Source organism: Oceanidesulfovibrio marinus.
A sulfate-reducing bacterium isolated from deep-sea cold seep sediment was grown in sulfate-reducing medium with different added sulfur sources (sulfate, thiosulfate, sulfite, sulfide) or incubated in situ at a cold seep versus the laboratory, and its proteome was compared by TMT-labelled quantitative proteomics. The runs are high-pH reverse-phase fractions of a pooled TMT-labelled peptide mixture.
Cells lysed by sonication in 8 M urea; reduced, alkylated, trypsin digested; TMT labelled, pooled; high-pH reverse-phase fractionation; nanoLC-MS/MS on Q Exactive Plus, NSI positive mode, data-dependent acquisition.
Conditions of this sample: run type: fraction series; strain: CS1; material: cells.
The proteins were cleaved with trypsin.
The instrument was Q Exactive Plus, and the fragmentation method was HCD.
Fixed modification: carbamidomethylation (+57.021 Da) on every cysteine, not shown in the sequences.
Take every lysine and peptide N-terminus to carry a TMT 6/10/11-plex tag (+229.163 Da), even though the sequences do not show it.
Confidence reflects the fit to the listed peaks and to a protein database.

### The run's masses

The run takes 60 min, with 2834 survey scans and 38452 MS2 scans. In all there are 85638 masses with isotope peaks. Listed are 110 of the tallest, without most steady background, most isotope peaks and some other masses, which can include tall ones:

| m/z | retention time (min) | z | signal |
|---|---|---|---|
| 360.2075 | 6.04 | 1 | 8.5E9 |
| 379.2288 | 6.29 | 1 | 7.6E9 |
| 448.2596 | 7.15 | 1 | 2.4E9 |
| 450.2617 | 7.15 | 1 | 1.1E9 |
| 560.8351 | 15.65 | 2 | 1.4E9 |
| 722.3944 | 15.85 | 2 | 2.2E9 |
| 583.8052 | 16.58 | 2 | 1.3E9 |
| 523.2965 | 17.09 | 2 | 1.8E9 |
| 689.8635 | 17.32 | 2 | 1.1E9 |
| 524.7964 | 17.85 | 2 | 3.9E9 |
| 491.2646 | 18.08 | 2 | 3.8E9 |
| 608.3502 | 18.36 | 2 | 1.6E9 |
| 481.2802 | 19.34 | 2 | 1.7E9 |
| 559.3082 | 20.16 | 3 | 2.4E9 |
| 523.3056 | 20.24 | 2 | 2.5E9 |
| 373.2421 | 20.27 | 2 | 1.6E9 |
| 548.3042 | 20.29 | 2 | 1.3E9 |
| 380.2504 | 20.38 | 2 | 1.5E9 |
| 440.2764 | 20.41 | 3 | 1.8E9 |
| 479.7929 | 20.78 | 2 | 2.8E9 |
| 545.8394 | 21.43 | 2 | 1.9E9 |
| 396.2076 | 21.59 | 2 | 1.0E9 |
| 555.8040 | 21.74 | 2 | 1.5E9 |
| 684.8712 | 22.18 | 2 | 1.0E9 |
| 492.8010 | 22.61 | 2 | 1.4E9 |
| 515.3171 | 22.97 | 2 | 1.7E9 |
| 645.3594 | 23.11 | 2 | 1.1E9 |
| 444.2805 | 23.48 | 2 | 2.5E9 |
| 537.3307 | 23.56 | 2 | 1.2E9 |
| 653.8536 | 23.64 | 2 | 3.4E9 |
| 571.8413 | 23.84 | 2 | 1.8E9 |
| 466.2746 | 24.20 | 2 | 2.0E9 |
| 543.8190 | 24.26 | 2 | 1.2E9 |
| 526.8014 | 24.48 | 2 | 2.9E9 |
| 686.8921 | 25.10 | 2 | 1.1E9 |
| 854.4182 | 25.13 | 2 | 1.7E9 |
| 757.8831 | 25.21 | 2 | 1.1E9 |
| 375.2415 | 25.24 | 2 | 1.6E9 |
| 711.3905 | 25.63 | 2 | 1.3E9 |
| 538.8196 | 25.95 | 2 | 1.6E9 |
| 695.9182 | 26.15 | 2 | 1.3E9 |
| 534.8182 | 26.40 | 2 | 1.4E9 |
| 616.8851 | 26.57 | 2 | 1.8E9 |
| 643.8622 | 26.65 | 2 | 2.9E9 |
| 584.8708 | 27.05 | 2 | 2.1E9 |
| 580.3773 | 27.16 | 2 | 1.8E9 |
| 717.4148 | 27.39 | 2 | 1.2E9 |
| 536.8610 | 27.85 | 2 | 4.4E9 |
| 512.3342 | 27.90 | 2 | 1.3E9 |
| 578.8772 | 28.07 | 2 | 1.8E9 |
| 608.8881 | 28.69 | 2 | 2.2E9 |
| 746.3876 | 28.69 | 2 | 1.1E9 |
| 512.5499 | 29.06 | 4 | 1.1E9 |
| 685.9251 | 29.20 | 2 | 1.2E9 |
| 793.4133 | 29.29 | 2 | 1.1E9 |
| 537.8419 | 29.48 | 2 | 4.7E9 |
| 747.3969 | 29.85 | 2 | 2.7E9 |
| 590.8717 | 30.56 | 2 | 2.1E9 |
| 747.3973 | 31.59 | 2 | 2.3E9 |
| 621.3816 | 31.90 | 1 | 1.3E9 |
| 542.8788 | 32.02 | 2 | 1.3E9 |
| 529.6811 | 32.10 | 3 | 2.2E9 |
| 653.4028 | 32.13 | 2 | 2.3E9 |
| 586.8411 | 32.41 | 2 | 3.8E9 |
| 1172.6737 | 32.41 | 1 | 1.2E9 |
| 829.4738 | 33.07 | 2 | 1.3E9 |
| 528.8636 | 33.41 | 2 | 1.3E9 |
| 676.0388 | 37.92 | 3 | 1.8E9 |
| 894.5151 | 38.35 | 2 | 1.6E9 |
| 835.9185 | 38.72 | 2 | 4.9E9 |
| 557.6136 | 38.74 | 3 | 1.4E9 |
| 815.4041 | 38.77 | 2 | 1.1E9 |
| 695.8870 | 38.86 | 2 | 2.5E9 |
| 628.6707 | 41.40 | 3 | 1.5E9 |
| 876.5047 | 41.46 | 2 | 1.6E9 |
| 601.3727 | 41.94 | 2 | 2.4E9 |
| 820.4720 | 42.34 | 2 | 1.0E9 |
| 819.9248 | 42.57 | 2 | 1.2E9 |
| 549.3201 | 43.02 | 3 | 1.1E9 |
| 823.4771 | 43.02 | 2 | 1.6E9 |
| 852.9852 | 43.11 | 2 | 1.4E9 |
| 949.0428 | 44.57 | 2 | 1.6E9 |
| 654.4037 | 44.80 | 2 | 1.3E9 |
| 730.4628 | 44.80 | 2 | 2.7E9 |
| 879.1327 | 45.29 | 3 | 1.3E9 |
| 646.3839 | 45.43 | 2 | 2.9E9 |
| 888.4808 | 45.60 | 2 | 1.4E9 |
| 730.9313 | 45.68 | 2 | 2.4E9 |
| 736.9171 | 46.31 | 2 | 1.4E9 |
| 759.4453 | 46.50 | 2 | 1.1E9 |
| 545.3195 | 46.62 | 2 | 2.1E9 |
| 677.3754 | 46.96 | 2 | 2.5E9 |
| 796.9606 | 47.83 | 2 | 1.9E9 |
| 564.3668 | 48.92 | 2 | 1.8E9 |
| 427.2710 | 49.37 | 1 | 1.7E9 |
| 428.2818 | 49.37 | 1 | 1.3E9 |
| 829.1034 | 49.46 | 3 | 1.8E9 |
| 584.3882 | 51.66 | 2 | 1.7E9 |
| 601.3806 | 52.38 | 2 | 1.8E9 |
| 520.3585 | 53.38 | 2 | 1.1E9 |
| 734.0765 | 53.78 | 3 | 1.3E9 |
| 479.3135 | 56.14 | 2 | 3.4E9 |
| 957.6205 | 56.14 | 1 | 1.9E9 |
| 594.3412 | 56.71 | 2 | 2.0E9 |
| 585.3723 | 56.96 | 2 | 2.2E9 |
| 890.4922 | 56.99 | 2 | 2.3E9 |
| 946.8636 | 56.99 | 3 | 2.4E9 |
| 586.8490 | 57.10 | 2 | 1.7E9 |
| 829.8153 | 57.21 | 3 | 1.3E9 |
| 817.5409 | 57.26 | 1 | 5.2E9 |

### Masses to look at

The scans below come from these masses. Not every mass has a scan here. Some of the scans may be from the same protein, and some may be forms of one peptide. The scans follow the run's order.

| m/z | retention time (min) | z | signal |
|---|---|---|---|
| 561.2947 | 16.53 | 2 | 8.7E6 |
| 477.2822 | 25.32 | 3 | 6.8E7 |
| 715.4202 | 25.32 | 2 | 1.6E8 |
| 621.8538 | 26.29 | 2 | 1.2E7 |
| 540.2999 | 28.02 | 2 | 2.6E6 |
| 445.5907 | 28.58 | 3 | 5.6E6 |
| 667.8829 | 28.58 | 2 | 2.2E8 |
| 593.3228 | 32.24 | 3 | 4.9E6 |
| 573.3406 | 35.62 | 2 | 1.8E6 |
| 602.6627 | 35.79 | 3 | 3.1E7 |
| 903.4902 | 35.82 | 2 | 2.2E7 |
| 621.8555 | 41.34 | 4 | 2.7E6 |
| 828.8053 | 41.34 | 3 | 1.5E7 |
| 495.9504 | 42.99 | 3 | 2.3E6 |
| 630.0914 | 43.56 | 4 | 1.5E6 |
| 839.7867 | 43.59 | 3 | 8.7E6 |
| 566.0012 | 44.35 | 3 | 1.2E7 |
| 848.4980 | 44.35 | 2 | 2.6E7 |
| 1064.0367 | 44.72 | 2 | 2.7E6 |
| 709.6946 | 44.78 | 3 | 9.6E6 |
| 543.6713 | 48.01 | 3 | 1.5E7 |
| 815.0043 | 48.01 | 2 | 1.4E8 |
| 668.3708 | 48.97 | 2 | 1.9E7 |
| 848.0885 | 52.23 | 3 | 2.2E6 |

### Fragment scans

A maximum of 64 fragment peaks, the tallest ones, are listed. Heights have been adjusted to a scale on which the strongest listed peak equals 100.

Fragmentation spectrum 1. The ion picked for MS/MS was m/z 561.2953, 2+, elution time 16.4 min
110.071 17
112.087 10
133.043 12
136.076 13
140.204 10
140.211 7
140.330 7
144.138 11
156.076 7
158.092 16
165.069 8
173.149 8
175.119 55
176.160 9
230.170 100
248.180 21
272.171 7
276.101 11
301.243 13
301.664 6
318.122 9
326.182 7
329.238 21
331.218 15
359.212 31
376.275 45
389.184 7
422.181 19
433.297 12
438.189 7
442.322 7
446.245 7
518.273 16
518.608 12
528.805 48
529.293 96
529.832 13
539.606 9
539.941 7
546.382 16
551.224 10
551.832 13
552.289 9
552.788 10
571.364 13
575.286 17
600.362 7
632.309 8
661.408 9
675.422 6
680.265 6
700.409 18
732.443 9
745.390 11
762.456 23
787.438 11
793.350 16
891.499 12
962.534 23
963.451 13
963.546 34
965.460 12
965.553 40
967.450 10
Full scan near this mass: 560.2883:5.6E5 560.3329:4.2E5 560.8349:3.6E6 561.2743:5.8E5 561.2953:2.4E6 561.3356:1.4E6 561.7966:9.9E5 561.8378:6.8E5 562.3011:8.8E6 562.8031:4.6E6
Interpreted peaks:
  175.119 y1
  422.181 y3
  551.224 y4
  680.265 y5
  793.350 y6
  329.238 b1
  442.322 b2
  571.364 b3
  700.409 b4
  787.438 b5
  158.092 y1-NH3
  318.122 y2-NH3
  301.243 a1
  552.289 precursor-H2O 2+
  112.087 R-NH3 immonium
  133.043 C(cam) immonium
  230.170 cleaved tag
  552.788 precursor-H2O 2+ iso1
Hits:
* VLEESCR: 99%

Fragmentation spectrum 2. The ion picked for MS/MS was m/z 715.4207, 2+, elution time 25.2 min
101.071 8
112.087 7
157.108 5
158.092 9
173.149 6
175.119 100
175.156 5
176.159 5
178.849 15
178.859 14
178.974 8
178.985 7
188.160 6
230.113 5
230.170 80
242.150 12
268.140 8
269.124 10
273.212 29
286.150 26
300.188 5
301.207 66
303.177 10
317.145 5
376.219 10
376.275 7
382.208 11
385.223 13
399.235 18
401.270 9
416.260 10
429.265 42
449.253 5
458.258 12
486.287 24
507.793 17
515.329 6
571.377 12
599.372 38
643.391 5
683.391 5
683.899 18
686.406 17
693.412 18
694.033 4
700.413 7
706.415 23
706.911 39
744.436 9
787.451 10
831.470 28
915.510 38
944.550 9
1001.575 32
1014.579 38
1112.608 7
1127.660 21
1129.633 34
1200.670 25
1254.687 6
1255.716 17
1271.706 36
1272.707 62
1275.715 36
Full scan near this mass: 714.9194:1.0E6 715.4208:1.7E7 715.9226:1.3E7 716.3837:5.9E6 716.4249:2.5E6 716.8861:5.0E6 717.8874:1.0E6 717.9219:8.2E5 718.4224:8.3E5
Interpreted peaks:
  175.119 y1
  303.177 y2
  416.260 y3
  515.329 y4
  643.391 y5
  744.436 y6
  831.470 y7
  944.550 y8
  1001.575 y9
  1129.633 y10
  301.207 b1
  429.265 b2
  486.287 b3
  599.372 b4
  686.406 b5
  787.451 b6
  915.510 b7
  1014.579 b8
  1127.660 b9
  1255.716 b10
  157.108 y1-H2O
  158.092 y1-NH3
  286.150 y2-NH3
  399.235 y3-NH3
  1112.608 y10-NH3
  273.212 a1
  401.270 a2
  571.377 a4
  706.415 precursor-H2O 2+
  706.911 precursor-NH3 2+
  230.113 int(TQ)
  242.150 int(LQ)
  317.145 int(STQ)
  101.071 Q immonium
  112.087 R-NH3 immonium
  230.170 cleaved tag
Hits:
* AQGISTQVLQR: 99%

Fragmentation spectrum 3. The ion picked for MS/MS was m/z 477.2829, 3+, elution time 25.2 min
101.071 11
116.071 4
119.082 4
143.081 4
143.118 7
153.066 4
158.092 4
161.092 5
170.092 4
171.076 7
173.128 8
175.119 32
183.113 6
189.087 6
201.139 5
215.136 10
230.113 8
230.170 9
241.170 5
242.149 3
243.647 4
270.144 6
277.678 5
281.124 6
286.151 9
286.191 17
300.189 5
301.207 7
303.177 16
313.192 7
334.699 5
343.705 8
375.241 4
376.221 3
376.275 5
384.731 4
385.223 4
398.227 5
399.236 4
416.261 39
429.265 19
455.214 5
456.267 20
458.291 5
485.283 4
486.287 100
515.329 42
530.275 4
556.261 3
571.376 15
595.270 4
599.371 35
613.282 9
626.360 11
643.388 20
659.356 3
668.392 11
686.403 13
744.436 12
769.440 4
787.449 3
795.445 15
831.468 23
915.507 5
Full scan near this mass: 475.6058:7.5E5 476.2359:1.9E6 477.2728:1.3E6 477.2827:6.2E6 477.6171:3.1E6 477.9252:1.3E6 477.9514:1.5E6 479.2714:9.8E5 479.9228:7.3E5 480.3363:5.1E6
The same neutral mass as scan 2, at another charge and at about the same time. Recurring here: scan 2's b7, y1, y2, y3, y4, y5, y6 and y7.
Interpreted peaks:
  175.119 y1
  303.177 y2
  416.261 y3
  515.329 y4
  643.388 y5
  744.436 y6
  831.468 y7
  301.207 b1
  429.265 b2
  486.287 b3
  599.371 b4
  686.403 b5
  787.449 b6
  915.507 b7
  158.092 y1-NH3
  286.151 y2-NH3
  399.236 y3-NH3
  626.360 y5-NH3
  668.392 b5-H2O
  769.440 b6-H2O
  458.291 a3
  571.376 a4
  161.092 int(ST-CO)
  171.076 int(ST-H2O)
  189.087 int(ST)
  230.113 int(TQ)
  242.149 int(LQ)
  101.071 Q immonium
  230.170 cleaved tag
Hits:
* AQGISTQVLQR: 99%

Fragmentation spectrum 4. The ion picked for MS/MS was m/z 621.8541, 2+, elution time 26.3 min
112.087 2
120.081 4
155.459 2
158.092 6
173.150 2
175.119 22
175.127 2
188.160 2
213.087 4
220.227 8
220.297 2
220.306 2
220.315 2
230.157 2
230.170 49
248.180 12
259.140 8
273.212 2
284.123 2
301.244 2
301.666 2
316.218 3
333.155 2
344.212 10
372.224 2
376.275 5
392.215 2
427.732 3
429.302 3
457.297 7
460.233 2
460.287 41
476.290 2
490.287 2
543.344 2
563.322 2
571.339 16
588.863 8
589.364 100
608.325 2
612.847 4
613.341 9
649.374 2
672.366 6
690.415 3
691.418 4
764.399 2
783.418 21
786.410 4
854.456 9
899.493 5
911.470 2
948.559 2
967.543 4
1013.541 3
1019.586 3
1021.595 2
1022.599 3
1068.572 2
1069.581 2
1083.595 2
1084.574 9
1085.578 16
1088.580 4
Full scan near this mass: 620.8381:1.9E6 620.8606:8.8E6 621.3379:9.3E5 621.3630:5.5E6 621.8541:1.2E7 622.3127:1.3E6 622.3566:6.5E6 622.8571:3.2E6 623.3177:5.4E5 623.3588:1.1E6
Interpreted peaks:
  175.119 y1
  460.287 y4
  672.366 y6
  786.410 y7
  899.493 y8
  344.212 b1
  457.297 b2
  571.339 b3
  783.418 b5
  854.456 b6
  967.543 b7
  158.092 y1-NH3
  259.140 y2-NH3
  372.224 y3-NH3
  316.218 a1
  429.302 a2
  543.344 a3
  612.847 precursor-H2O 2+
  613.341 precursor-NH3 2+
  284.123 int(PDA)
  112.087 R-NH3 immonium
  230.170 cleaved tag
Hits:
* NLNPDALTR: 99%

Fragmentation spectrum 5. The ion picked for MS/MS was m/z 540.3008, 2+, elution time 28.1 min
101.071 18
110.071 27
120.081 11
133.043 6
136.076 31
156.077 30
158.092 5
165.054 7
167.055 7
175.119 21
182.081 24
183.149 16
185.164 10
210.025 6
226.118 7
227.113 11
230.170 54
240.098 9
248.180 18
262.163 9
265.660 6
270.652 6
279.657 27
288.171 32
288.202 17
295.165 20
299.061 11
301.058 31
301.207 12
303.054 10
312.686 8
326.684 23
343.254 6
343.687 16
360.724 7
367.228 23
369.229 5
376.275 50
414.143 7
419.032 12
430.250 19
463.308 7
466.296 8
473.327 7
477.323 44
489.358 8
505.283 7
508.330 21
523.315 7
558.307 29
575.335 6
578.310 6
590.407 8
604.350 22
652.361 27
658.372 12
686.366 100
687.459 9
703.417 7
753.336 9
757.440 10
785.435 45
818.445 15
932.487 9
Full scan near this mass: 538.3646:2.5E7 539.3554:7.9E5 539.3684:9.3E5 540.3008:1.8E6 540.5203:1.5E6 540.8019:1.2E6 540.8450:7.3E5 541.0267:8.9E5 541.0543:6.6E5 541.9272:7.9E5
Interpreted peaks:
  182.081 y1
  295.165 y2
  301.207 b1
  430.250 b2
  558.307 b3
  686.366 b4
  785.435 b5
  658.372 a4
  757.440 a5
  101.071 Q immonium
  136.076 Y immonium
  230.170 cleaved tag
Hits:
* AEQQVLY: 99%

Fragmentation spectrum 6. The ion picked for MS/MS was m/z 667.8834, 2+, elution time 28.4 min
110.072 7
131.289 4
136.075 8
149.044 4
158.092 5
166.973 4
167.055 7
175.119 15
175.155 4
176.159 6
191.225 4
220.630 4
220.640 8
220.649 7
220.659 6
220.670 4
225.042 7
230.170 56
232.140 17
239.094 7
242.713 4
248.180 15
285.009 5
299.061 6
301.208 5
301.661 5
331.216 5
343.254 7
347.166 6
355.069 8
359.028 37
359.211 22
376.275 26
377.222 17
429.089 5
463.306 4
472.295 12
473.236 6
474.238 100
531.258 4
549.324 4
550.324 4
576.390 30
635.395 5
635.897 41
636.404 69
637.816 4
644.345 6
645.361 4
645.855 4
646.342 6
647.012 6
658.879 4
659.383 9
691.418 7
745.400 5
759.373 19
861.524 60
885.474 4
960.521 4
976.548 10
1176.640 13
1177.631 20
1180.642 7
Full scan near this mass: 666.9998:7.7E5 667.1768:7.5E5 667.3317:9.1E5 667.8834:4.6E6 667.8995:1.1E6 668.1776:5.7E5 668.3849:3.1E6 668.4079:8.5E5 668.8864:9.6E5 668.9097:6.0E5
Interpreted peaks:
  376.275 y1
  463.306 y2
  576.390 y3
  976.548 y7
  359.211 b1
  759.373 b5
  331.216 a1
  658.879 precursor-H2O 2+
  230.170 cleaved tag
Hits:
* EEAEALSK: 35%

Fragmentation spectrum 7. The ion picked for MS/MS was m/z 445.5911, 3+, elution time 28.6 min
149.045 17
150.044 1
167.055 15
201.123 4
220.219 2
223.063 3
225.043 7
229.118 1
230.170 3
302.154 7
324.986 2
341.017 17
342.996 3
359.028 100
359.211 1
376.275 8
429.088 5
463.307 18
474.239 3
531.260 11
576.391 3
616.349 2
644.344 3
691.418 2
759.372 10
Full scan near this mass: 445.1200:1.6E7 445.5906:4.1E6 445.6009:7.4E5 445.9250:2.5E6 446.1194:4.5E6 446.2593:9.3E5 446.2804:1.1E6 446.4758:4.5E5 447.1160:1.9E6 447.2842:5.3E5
Interpreted peaks:
  376.275 y1
  463.307 y2
  576.391 y3
  359.211 b1
  759.372 b5
  230.170 cleaved tag
Hits:
* EEAEALSK: 80%

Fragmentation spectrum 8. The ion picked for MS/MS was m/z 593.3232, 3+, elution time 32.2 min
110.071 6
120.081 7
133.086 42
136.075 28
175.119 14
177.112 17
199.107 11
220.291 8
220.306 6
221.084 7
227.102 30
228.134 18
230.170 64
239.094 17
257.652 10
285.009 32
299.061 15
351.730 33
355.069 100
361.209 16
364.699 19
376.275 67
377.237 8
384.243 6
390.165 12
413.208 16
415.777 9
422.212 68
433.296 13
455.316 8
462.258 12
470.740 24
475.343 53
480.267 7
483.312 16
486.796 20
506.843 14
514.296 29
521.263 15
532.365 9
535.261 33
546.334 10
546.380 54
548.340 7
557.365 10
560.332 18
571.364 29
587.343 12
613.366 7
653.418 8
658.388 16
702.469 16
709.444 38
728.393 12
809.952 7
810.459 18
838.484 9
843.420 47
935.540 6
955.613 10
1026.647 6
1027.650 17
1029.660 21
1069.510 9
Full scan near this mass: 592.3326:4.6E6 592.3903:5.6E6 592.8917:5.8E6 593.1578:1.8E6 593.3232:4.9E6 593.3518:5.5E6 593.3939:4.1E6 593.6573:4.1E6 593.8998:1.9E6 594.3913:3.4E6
Interpreted peaks:
  376.275 y1
  475.343 y2
  546.380 y3
  709.444 y4
  838.484 y5
  935.540 y6
  377.237 b1
  514.296 b2
  257.652 b2 2+
  613.366 b3
  728.393 b4
  364.699 b4 2+
  843.420 b5
  422.212 b5 2+
  470.740 b6 2+
  1069.510 b7
  535.261 b7 2+
  413.208 b5-H2O 2+
  199.107 int(PE-CO)
  227.102 int(PE)
  390.165 int(PEY)
  110.071 H immonium
  120.081 F immonium
  136.075 Y immonium
  230.170 cleaved tag
Hits:
* FHVDDPEYAVK: 99%

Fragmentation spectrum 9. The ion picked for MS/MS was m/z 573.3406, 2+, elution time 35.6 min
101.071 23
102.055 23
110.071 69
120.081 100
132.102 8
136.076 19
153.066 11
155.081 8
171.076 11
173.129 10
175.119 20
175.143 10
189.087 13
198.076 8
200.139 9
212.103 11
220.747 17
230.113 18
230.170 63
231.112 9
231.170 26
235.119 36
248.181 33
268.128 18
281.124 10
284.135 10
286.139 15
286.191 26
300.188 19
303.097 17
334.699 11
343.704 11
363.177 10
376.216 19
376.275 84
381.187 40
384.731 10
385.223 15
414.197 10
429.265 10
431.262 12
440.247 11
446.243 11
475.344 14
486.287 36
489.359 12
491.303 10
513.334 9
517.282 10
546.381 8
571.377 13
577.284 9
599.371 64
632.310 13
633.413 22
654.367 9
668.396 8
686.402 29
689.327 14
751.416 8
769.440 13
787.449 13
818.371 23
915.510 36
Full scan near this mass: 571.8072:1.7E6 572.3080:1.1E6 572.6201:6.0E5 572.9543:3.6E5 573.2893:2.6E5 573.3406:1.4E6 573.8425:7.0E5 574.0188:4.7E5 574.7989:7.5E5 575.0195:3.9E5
Compared with scan 2, the neutral mass is about 284.16 Da lighter. Recurring here: scan 2's b2, b3, b4, b5, b6 and b7. Shifted by that mass: scan 2's y3 to 132.102 (y1 here), y4 to 231.170 (y2 here).
Interpreted peaks:
  132.102 y1
  231.170 y2
  429.265 b2
  486.287 b3
  599.371 b4
  686.402 b5
  787.449 b6
  915.510 b7
  668.396 b5-H2O
  769.440 b6-H2O
  571.377 a4
  101.071 Q immonium
  230.170 cleaved tag
Hits:
* AQGISTQVL: 99%

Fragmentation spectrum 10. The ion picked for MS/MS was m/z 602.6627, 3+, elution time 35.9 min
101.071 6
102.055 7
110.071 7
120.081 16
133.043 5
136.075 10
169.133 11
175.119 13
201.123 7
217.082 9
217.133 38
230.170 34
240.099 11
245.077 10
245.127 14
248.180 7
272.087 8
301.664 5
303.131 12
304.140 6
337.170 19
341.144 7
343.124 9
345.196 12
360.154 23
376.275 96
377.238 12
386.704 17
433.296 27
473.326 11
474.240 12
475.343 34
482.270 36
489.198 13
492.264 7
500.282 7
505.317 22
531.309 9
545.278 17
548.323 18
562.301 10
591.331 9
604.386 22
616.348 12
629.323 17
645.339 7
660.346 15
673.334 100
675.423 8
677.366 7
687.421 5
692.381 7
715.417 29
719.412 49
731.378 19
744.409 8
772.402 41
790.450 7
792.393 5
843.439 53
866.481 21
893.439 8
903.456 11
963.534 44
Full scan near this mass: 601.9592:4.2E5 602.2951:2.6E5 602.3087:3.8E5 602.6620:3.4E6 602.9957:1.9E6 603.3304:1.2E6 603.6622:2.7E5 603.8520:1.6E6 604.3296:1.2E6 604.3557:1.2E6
Interpreted peaks:
  376.275 y1
  475.343 y2
  604.386 y3
  719.412 y4
  866.481 y5
  963.534 y6
  482.270 y6 2+
  474.240 b2
  545.278 b3
  673.334 b4
  772.402 b5
  843.439 b6
  645.339 a4
  744.409 a5
  217.082 int(DE-CO)
  217.133 int(PF-CO)
  245.077 int(DE)
  245.127 int(PF)
  360.154 int(PFD)
  489.198 int(PFDE)
  101.071 Q immonium
  102.055 E immonium
  120.081 F immonium
  230.170 cleaved tag
Hits:
* EDAQVAPFDEVK: 98%

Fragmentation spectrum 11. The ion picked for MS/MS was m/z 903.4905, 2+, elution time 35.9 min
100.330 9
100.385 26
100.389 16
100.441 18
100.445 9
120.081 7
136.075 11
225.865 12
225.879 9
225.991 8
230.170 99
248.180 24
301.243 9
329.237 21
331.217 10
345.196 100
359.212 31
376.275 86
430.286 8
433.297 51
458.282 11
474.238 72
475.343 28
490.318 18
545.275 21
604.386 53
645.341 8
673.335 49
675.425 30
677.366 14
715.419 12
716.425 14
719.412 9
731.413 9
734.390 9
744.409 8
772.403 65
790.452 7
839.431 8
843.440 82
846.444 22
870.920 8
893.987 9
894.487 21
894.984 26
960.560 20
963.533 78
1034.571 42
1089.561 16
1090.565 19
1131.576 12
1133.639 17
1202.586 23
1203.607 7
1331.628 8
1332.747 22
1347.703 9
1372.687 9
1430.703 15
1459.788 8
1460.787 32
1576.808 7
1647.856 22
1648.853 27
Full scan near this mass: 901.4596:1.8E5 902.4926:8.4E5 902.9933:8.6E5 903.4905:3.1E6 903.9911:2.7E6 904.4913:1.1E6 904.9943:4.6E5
The same neutral mass as scan 10, in a different charge state and at about the same time. Recurring here: scan 10's b4, b5, b6, y1, y2, y3, y4 and y6.
Interpreted peaks:
  376.275 y1
  475.343 y2
  604.386 y3
  719.412 y4
  963.533 y6
  1034.571 y7
  1133.639 y8
  359.212 b1
  474.238 b2
  545.275 b3
  673.335 b4
  772.403 b5
  843.440 b6
  1202.586 b9
  1331.628 b10
  1430.703 b11
  331.217 a1
  645.341 a4
  744.409 a5
  894.487 precursor-H2O 2+
  120.081 F immonium
  230.170 cleaved tag
  894.984 precursor-H2O 2+ iso1
Hits:
* EDAQVAPFDEVK: 99%

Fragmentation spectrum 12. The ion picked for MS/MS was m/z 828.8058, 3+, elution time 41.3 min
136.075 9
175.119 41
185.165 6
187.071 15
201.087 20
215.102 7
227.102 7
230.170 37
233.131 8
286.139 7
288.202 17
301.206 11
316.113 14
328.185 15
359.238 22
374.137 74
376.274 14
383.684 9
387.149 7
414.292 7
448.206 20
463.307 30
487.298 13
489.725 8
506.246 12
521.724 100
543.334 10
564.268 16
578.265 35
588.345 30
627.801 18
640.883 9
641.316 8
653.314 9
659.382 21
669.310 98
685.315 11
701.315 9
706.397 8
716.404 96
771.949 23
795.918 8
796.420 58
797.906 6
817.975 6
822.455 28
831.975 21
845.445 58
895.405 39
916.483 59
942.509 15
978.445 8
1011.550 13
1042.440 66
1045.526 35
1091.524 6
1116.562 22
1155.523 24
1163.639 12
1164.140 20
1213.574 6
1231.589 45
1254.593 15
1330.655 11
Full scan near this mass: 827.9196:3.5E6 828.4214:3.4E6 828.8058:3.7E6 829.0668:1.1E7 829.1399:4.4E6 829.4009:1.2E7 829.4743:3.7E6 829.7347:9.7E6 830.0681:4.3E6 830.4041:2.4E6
Interpreted peaks:
  376.274 y1
  463.307 y2
  822.455 y5
  640.883 y7 2+
  771.949 y9 2+
  301.206 b1
  414.292 b2
  543.334 b3
  942.509 b8
  831.975 b12 2+
  1011.550 b15 2+
  136.075 Y immonium
  230.170 cleaved tag
Hits:
* ALEAGGVDYVTKPFDSK: 90%
Further peaks fit a co-eluting peptide: EM(ox)YPEM(ox)IVDAEAEGATQALR, 3+, precursor 829.07. Ions: y1 175.119, y2 288.202, y3 359.238, y4 487.298, b2 506.246, y5 588.345, y6 659.382, b3 669.310, y7 716.404, y8 845.445, b5 895.405, y9 916.483, b6 1042.440, y10 1045.526, y11 1116.562, b7 1155.523, y12 1231.589, b8 1254.593, y13 1330.655

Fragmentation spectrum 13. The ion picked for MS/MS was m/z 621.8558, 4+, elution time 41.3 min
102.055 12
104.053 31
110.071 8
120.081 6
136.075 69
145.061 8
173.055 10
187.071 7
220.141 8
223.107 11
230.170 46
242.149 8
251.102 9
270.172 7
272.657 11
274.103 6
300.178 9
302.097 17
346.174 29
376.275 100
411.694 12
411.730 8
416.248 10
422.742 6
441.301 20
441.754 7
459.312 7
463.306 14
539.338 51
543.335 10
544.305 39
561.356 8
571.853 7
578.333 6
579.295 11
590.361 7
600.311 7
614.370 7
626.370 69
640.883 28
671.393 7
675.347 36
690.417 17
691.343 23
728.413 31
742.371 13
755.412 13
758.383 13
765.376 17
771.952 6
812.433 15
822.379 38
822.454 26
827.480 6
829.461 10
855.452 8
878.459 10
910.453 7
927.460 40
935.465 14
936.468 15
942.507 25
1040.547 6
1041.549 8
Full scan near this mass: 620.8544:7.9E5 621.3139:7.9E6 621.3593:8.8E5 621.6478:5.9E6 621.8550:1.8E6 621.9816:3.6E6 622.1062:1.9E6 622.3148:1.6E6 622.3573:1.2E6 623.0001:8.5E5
The same neutral mass as scan 12, in a different charge state and at about the same time. The peaks in common include that scan's b3, b8, y1, y2, y5, y7 2+ and y9 2+.
Interpreted peaks:
  376.275 y1
  463.306 y2
  578.333 y3
  822.454 y5
  411.730 y5 2+
  590.361 y6 2+
  640.883 y7 2+
  690.417 y8 2+
  771.952 y9 2+
  829.461 y10 2+
  543.335 b3
  614.370 b4
  671.393 b5
  728.413 b6
  827.480 b7
  942.507 b8
  102.055 E immonium
  120.081 F immonium
  136.075 Y immonium
  230.170 cleaved tag
Hits:
* ALEAGGVDYVTKPFDSK: 99%

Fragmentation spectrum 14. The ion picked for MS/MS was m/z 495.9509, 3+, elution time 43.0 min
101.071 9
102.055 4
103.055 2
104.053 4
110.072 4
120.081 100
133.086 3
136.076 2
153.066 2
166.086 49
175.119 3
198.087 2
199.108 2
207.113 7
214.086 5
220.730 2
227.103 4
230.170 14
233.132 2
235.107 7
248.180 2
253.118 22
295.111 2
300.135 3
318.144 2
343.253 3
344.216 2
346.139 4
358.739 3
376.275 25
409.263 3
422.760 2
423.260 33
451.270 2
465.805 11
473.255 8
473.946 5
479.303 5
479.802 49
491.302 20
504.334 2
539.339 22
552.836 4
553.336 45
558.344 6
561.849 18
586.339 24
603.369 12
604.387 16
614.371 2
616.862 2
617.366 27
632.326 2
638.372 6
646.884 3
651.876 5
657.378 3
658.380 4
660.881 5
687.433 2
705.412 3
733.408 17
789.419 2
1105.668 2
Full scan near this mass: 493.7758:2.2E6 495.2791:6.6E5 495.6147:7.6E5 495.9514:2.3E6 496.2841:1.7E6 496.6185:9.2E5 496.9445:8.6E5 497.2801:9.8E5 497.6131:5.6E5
Interpreted peaks:
  166.086 y1
  253.118 y2
  358.739 b2 2+
  423.260 b3 2+
  479.802 b4 2+
  1105.668 b5
  553.336 b5 2+
  617.366 b6 2+
  660.881 b7 2+
  235.107 y2-H2O
  651.876 b7-H2O 2+
  101.071 Q immonium
  102.055 E immonium
  120.081 F immonium
  230.170 cleaved tag
Hits:
* KEELFQSF: 99%

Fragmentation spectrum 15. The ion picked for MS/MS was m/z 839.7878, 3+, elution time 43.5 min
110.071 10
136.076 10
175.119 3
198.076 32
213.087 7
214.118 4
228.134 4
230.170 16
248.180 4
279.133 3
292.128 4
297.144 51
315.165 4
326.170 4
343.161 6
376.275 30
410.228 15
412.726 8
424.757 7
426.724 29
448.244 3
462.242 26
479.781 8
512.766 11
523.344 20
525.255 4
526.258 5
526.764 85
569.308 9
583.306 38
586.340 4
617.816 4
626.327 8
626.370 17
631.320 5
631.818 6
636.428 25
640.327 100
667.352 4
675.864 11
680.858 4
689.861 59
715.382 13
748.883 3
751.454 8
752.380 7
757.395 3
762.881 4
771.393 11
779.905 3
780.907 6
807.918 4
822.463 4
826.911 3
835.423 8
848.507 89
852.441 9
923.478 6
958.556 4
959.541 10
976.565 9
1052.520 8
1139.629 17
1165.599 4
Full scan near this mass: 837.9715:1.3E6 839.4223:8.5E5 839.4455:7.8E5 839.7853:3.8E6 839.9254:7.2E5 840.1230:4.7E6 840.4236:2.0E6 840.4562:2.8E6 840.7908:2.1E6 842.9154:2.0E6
Interpreted peaks:
  376.275 y1
  523.344 y2
  636.428 y3
  751.454 y4
  848.507 y5
  424.757 y5 2+
  976.565 y6
  1139.629 y7
  586.340 b3
  715.382 b4
  852.441 b5
  426.724 b5 2+
  923.478 b6
  462.242 b6 2+
  1052.520 b7
  526.764 b7 2+
  1165.599 b8
  583.306 b8 2+
  640.327 b9 2+
  689.861 b10 2+
  771.393 b11 2+
  835.423 b12 2+
  958.556 y6-H2O
  959.541 y6-NH3
  479.781 y6-H2O 2+
  569.308 b3-NH3
  631.320 b9-H2O 2+
  631.818 b9-NH3 2+
  680.858 b10-H2O 2+
  762.881 b11-NH3 2+
  826.911 b12-NH3 2+
  213.087 int(PD)
  214.118 int(NV)
  228.134 int(IN)
  292.128 int(YQ)
  326.170 int(PDL)
  110.071 H immonium
  136.076 Y immonium
  230.170 cleaved tag
Hits:
* DLQEHAEINVYQPDLFK: 99%

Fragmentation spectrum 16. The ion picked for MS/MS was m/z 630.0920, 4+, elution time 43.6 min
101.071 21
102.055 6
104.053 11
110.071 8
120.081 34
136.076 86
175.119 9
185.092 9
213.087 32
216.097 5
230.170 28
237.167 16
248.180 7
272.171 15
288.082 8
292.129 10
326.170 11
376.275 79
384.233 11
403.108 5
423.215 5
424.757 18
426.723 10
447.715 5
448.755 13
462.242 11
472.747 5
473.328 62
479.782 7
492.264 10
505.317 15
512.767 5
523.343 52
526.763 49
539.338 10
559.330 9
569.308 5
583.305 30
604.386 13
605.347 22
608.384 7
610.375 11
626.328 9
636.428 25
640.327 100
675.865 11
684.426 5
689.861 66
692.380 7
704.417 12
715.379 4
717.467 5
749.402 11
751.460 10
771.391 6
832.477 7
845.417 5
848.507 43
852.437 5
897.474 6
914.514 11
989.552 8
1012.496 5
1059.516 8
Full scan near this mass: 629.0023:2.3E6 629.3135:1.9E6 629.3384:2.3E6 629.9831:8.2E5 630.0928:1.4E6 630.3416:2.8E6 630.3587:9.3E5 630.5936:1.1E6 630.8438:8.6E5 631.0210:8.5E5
The same neutral mass as scan 15, in a different charge state and at about the same time. Recurring here: that scan's b10 2+, b11 2+, y1, y2, y3, y4, y5 and y5 2+.
Interpreted peaks:
  376.275 y1
  523.343 y2
  636.428 y3
  751.460 y4
  848.507 y5
  424.757 y5 2+
  715.379 b4
  852.437 b5
  426.723 b5 2+
  462.242 b6 2+
  526.763 b7 2+
  583.305 b8 2+
  640.327 b9 2+
  689.861 b10 2+
  771.391 b11 2+
  479.782 y6-H2O 2+
  569.308 b3-NH3
  185.092 int(PD-CO)
  213.087 int(PD)
  292.129 int(YQ)
  326.170 int(PDL)
  101.071 Q immonium
  102.055 E immonium
  110.071 H immonium
  120.081 F immonium
  136.076 Y immonium
  230.170 cleaved tag
Hits:
* DLQEHAEINVYQPDLFK: 99%

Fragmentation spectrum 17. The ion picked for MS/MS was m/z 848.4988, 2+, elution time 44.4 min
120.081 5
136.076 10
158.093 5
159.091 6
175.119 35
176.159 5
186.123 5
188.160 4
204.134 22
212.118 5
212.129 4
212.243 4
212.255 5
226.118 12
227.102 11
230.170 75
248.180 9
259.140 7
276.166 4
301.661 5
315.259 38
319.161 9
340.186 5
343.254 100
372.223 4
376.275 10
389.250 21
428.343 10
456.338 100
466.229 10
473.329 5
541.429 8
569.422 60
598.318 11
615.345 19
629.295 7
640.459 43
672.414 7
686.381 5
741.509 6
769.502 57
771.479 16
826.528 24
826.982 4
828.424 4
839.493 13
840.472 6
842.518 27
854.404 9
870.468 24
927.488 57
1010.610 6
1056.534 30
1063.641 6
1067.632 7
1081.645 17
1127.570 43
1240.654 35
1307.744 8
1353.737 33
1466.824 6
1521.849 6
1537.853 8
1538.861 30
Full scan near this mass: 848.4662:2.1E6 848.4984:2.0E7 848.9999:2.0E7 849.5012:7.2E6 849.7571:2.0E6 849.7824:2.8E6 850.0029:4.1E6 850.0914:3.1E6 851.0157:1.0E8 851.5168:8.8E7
Interpreted peaks:
  175.119 y1
  276.166 y2
  389.250 y3
  615.345 y5
  686.381 y6
  870.468 y8
  927.488 y9
  1056.534 y10
  1127.570 y11
  1240.654 y12
  1353.737 y13
  343.254 b1
  456.338 b2
  569.422 b3
  640.459 b4
  769.502 b5
  826.528 b6
  1010.610 b8
  1081.645 b9
  1307.744 b11
  158.093 y1-NH3
  259.140 y2-NH3
  372.223 y3-NH3
  598.318 y5-NH3
  1063.641 b9-H2O
  315.259 a1
  428.343 a2
  541.429 a3
  741.509 a5
  839.493 precursor-H2O 2+
  227.102 int(PE)
  340.186 int(PEI)
  230.170 cleaved tag
Hits:
* LLLAEGPSAPEITR: 99%

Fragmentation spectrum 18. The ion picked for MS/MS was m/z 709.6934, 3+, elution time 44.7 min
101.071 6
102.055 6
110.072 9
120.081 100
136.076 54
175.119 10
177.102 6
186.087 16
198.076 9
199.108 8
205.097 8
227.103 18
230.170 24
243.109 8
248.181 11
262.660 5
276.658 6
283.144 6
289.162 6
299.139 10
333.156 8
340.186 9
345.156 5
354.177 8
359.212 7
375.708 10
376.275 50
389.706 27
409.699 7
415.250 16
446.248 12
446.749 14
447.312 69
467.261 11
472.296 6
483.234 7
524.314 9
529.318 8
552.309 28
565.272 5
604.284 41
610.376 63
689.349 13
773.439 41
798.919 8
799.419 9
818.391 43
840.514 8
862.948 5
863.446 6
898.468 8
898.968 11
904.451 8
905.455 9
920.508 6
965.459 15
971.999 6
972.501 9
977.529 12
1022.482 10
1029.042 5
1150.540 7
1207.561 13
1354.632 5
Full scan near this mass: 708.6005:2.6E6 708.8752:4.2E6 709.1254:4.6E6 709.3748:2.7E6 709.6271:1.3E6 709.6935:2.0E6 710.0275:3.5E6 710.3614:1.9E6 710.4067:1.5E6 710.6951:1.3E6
Interpreted peaks:
  376.275 y1
  447.312 y2
  610.376 y3
  773.439 y4
  920.508 y5
  977.529 y6
  359.212 b1
  472.296 b2
  529.318 b3
  689.349 b4
  818.391 b5
  965.459 b6
  1022.482 b7
  1150.540 b8
  1207.561 b9
  1354.632 b10
  177.102 int(FG-CO)
  186.087 int(GQ)
  205.097 int(FG)
  243.109 int(GQG)
  333.156 int(FGQ)
  101.071 Q immonium
  102.055 E immonium
  120.081 F immonium
  136.076 Y immonium
  230.170 cleaved tag
Hits:
* ELGCEFGQGFYYAK: 99%

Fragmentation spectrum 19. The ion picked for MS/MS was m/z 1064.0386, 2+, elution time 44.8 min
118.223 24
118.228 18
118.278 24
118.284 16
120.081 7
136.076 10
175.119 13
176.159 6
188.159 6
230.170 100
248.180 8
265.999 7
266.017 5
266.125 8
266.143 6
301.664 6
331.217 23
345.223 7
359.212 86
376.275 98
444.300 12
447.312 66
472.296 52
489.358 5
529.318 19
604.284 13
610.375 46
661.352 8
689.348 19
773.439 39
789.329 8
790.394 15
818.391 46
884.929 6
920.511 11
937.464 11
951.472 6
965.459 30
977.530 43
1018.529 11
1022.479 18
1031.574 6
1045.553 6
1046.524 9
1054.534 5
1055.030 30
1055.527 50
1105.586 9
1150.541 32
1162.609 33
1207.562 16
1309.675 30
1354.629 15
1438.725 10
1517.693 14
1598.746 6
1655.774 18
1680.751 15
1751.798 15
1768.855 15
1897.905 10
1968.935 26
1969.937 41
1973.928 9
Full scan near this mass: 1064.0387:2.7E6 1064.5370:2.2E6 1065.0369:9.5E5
Same neutral mass as scan 18, in a different charge state and at about the same time. The peaks in common include scan 18's b9, b10, y1, y2, y3, y4, y5 and y6.
Interpreted peaks:
  376.275 y1
  447.312 y2
  610.375 y3
  773.439 y4
  920.511 y5
  977.530 y6
  1105.586 y7
  1162.609 y8
  1309.675 y9
  1438.725 y10
  1598.746 y11
  1655.774 y12
  1768.855 y13
  884.929 y13 2+
  359.212 b1
  472.296 b2
  529.318 b3
  689.348 b4
  818.391 b5
  965.459 b6
  1022.479 b7
  1150.541 b8
  1207.562 b9
  1354.629 b10
  1517.693 b11
  1680.751 b12
  1751.798 b13
  331.217 a1
  444.300 a2
  661.352 a4
  790.394 a5
  937.464 a6
  1055.030 precursor-H2O 2+
  1055.527 precursor-NH3 2+
  120.081 F immonium
  136.076 Y immonium
  230.170 cleaved tag
Hits:
* ELGCEFGQGFYYAK: 99%

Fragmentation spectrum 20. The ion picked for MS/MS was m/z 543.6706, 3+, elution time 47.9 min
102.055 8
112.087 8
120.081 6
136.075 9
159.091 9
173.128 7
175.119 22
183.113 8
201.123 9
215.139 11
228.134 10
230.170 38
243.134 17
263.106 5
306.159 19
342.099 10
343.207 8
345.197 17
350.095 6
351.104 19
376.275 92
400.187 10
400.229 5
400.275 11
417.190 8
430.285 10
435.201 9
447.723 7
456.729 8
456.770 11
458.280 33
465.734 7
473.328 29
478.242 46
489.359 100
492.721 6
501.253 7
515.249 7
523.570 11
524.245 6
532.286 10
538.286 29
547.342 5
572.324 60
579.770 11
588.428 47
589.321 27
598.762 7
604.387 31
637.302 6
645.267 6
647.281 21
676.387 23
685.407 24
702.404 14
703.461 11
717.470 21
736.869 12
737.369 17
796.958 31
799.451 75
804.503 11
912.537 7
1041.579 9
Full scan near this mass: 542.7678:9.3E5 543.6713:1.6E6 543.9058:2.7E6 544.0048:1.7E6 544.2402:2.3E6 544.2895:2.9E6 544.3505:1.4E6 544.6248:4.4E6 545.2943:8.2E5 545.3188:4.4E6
Interpreted peaks:
  376.275 y1
  489.359 y2
  588.428 y3
  717.470 y4
  400.275 b2
  572.324 b4
  685.407 b5
  799.451 b6
  912.537 b7
  1041.579 b8
  102.055 E immonium
  230.170 cleaved tag
Hits:
* VAGDLNLEVLK: 99%

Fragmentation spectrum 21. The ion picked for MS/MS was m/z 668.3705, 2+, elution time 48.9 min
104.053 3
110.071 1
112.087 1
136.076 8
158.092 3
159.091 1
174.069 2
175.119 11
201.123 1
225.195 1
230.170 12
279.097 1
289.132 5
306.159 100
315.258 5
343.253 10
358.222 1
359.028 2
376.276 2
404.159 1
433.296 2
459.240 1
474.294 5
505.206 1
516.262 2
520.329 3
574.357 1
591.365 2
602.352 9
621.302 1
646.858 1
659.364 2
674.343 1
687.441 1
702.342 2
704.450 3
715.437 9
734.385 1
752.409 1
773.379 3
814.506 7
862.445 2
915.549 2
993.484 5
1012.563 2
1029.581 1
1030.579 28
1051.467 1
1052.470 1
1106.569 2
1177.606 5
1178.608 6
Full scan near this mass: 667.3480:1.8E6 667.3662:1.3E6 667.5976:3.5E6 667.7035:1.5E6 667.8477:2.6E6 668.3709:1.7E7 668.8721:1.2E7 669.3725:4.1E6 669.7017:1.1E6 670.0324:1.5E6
Interpreted peaks:
  175.119 y1
  306.159 y2
  621.302 y5
  734.385 y6
  862.445 y7
  993.484 y8
  343.253 b1
  474.294 b2
  602.352 b3
  715.437 b4
  814.506 b5
  915.549 b6
  1030.579 b7
  158.092 y1-NH3
  289.132 y2-NH3
  404.159 y3-NH3
  505.206 y4-NH3
  1012.563 b7-H2O
  315.258 a1
  574.357 a3
  687.441 a4
  659.364 precursor-H2O 2+
  201.123 int(VT)
  104.053 M immonium
  112.087 R-NH3 immonium
  230.170 cleaved tag
Hits:
* LMQLVTDMR: 99%

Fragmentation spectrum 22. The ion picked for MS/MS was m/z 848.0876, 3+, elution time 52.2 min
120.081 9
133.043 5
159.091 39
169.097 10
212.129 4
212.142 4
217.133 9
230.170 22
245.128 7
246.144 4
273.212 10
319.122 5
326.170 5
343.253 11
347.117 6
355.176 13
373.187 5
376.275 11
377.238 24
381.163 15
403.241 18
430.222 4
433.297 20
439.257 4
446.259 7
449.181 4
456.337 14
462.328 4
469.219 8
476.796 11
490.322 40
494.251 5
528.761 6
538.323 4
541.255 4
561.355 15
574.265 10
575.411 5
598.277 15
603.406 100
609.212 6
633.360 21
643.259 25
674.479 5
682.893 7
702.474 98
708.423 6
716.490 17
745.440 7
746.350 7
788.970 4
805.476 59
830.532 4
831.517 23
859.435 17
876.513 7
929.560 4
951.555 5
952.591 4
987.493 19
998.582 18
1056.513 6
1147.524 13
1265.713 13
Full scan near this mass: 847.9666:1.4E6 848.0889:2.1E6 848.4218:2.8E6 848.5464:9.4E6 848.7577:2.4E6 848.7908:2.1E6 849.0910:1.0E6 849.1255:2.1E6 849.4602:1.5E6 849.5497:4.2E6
Interpreted peaks:
  376.275 y1
  433.297 y2
  561.355 y3
  708.423 y4
  805.476 y5
  403.241 y5 2+
  876.513 y6
  746.350 b5
  859.435 b6
  987.493 b7
  1147.524 b8
  373.187 int(PFQ)
  449.181 int(WFD)
  609.212 int(CWFD)
  120.081 F immonium
  133.043 C(cam) immonium
  159.091 W immonium
  230.170 cleaved tag
Hits:
* TEDNGLQCWFDAAPFQGK: 99%

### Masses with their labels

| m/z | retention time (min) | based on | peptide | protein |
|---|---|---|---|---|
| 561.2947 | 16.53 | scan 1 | VLEESCR | EAL domain-containing protein (A0ABX6NKX1) |
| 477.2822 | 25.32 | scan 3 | AQGISTQVLQR | Periplasmic chaperone PpiD (A0A6P1ZM27) |
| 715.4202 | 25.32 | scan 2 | AQGISTQVLQR | Periplasmic chaperone PpiD (A0A6P1ZM27) |
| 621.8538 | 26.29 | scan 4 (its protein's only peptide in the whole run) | NLNPDALTR | nuoK (rests on one peptide) |
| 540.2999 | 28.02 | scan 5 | AEQQVLY | EAL domain-containing protein (A0ABX6NKX1) |
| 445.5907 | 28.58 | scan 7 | EEAEALSK (uncertain) | Periplasmic chaperone PpiD (A0A6P1ZM27), if the peptide is right |
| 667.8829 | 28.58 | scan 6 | EEAEALSK (only a guess) | Periplasmic chaperone PpiD (A0A6P1ZM27), if the peptide is right |
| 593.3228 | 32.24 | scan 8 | FHVDDPEYAVK | TetR/AcrR family transcriptional regulator (A0A6P1ZKC0) |
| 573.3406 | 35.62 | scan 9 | AQGISTQVL | Periplasmic chaperone PpiD (A0A6P1ZM27) |
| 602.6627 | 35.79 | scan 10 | EDAQVAPFDEVK | Periplasmic chaperone PpiD (A0A6P1ZM27) |
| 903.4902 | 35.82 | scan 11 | EDAQVAPFDEVK | Periplasmic chaperone PpiD (A0A6P1ZM27) |
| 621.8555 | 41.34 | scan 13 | ALEAGGVDYVTKPFDSK | EAL domain-containing protein (A0ABX6NKX1) |
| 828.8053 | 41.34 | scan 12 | ALEAGGVDYVTKPFDSK | EAL domain-containing protein (A0ABX6NKX1) |
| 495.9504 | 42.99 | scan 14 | KEELFQSF | Periplasmic chaperone PpiD (A0A6P1ZM27) |
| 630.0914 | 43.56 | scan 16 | DLQEHAEINVYQPDLFK | Periplasmic chaperone PpiD (A0A6P1ZM27) |
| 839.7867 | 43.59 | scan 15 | DLQEHAEINVYQPDLFK | Periplasmic chaperone PpiD (A0A6P1ZM27) |
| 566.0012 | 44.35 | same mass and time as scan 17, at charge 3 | LLLAEGPSAPEITR | TetR/AcrR family transcriptional regulator (A0A6P1ZKC0) |
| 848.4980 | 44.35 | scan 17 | LLLAEGPSAPEITR | TetR/AcrR family transcriptional regulator (A0A6P1ZKC0) |
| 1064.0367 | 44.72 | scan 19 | ELGCEFGQGFYYAK | EAL domain-containing protein (A0ABX6NKX1) |
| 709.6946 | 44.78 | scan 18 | ELGCEFGQGFYYAK | EAL domain-containing protein (A0ABX6NKX1) |
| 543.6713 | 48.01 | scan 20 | VAGDLNLEVLK | Periplasmic chaperone PpiD (A0A6P1ZM27) |
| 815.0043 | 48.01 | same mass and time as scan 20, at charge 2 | VAGDLNLEVLK | Periplasmic chaperone PpiD (A0A6P1ZM27) |
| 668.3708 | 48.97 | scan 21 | LMQLVTDMR | EAL domain-containing protein (A0ABX6NKX1) |
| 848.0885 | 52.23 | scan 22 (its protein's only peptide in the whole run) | TEDNGLQCWFDAAPFQGK | Tetratricopeptide repeat-containing protein (A0A6P1ZDR7) (rests on one peptide) |

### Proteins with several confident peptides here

- Scans 1, 5, 12, 13, 18, 19 and 21: 5 peptides of EAL domain-containing protein (E8L03_16040, A0ABX6NKX1). These scans cover residues 138-154, 479-485, 660-668, 730-736 and 886-899 of its 920 residues.
- Scans 2, 3, 9, 10, 11, 14, 15, 16 and 20: 6 peptides of Periplasmic chaperone PpiD (DQK91_00200, A0A6P1ZM27). These scans cover residues 79-89, 368-379, 415-425, 604-611 and 614-630 of its 630 residues. Scans 6 and 7 may belong here too.
- Scans 8 and 17: 2 peptides of TetR/AcrR family transcriptional regulator (DQK91_07375, A0A6P1ZKC0). These scans cover residues 107-120 and 142-152 of its 194 residues.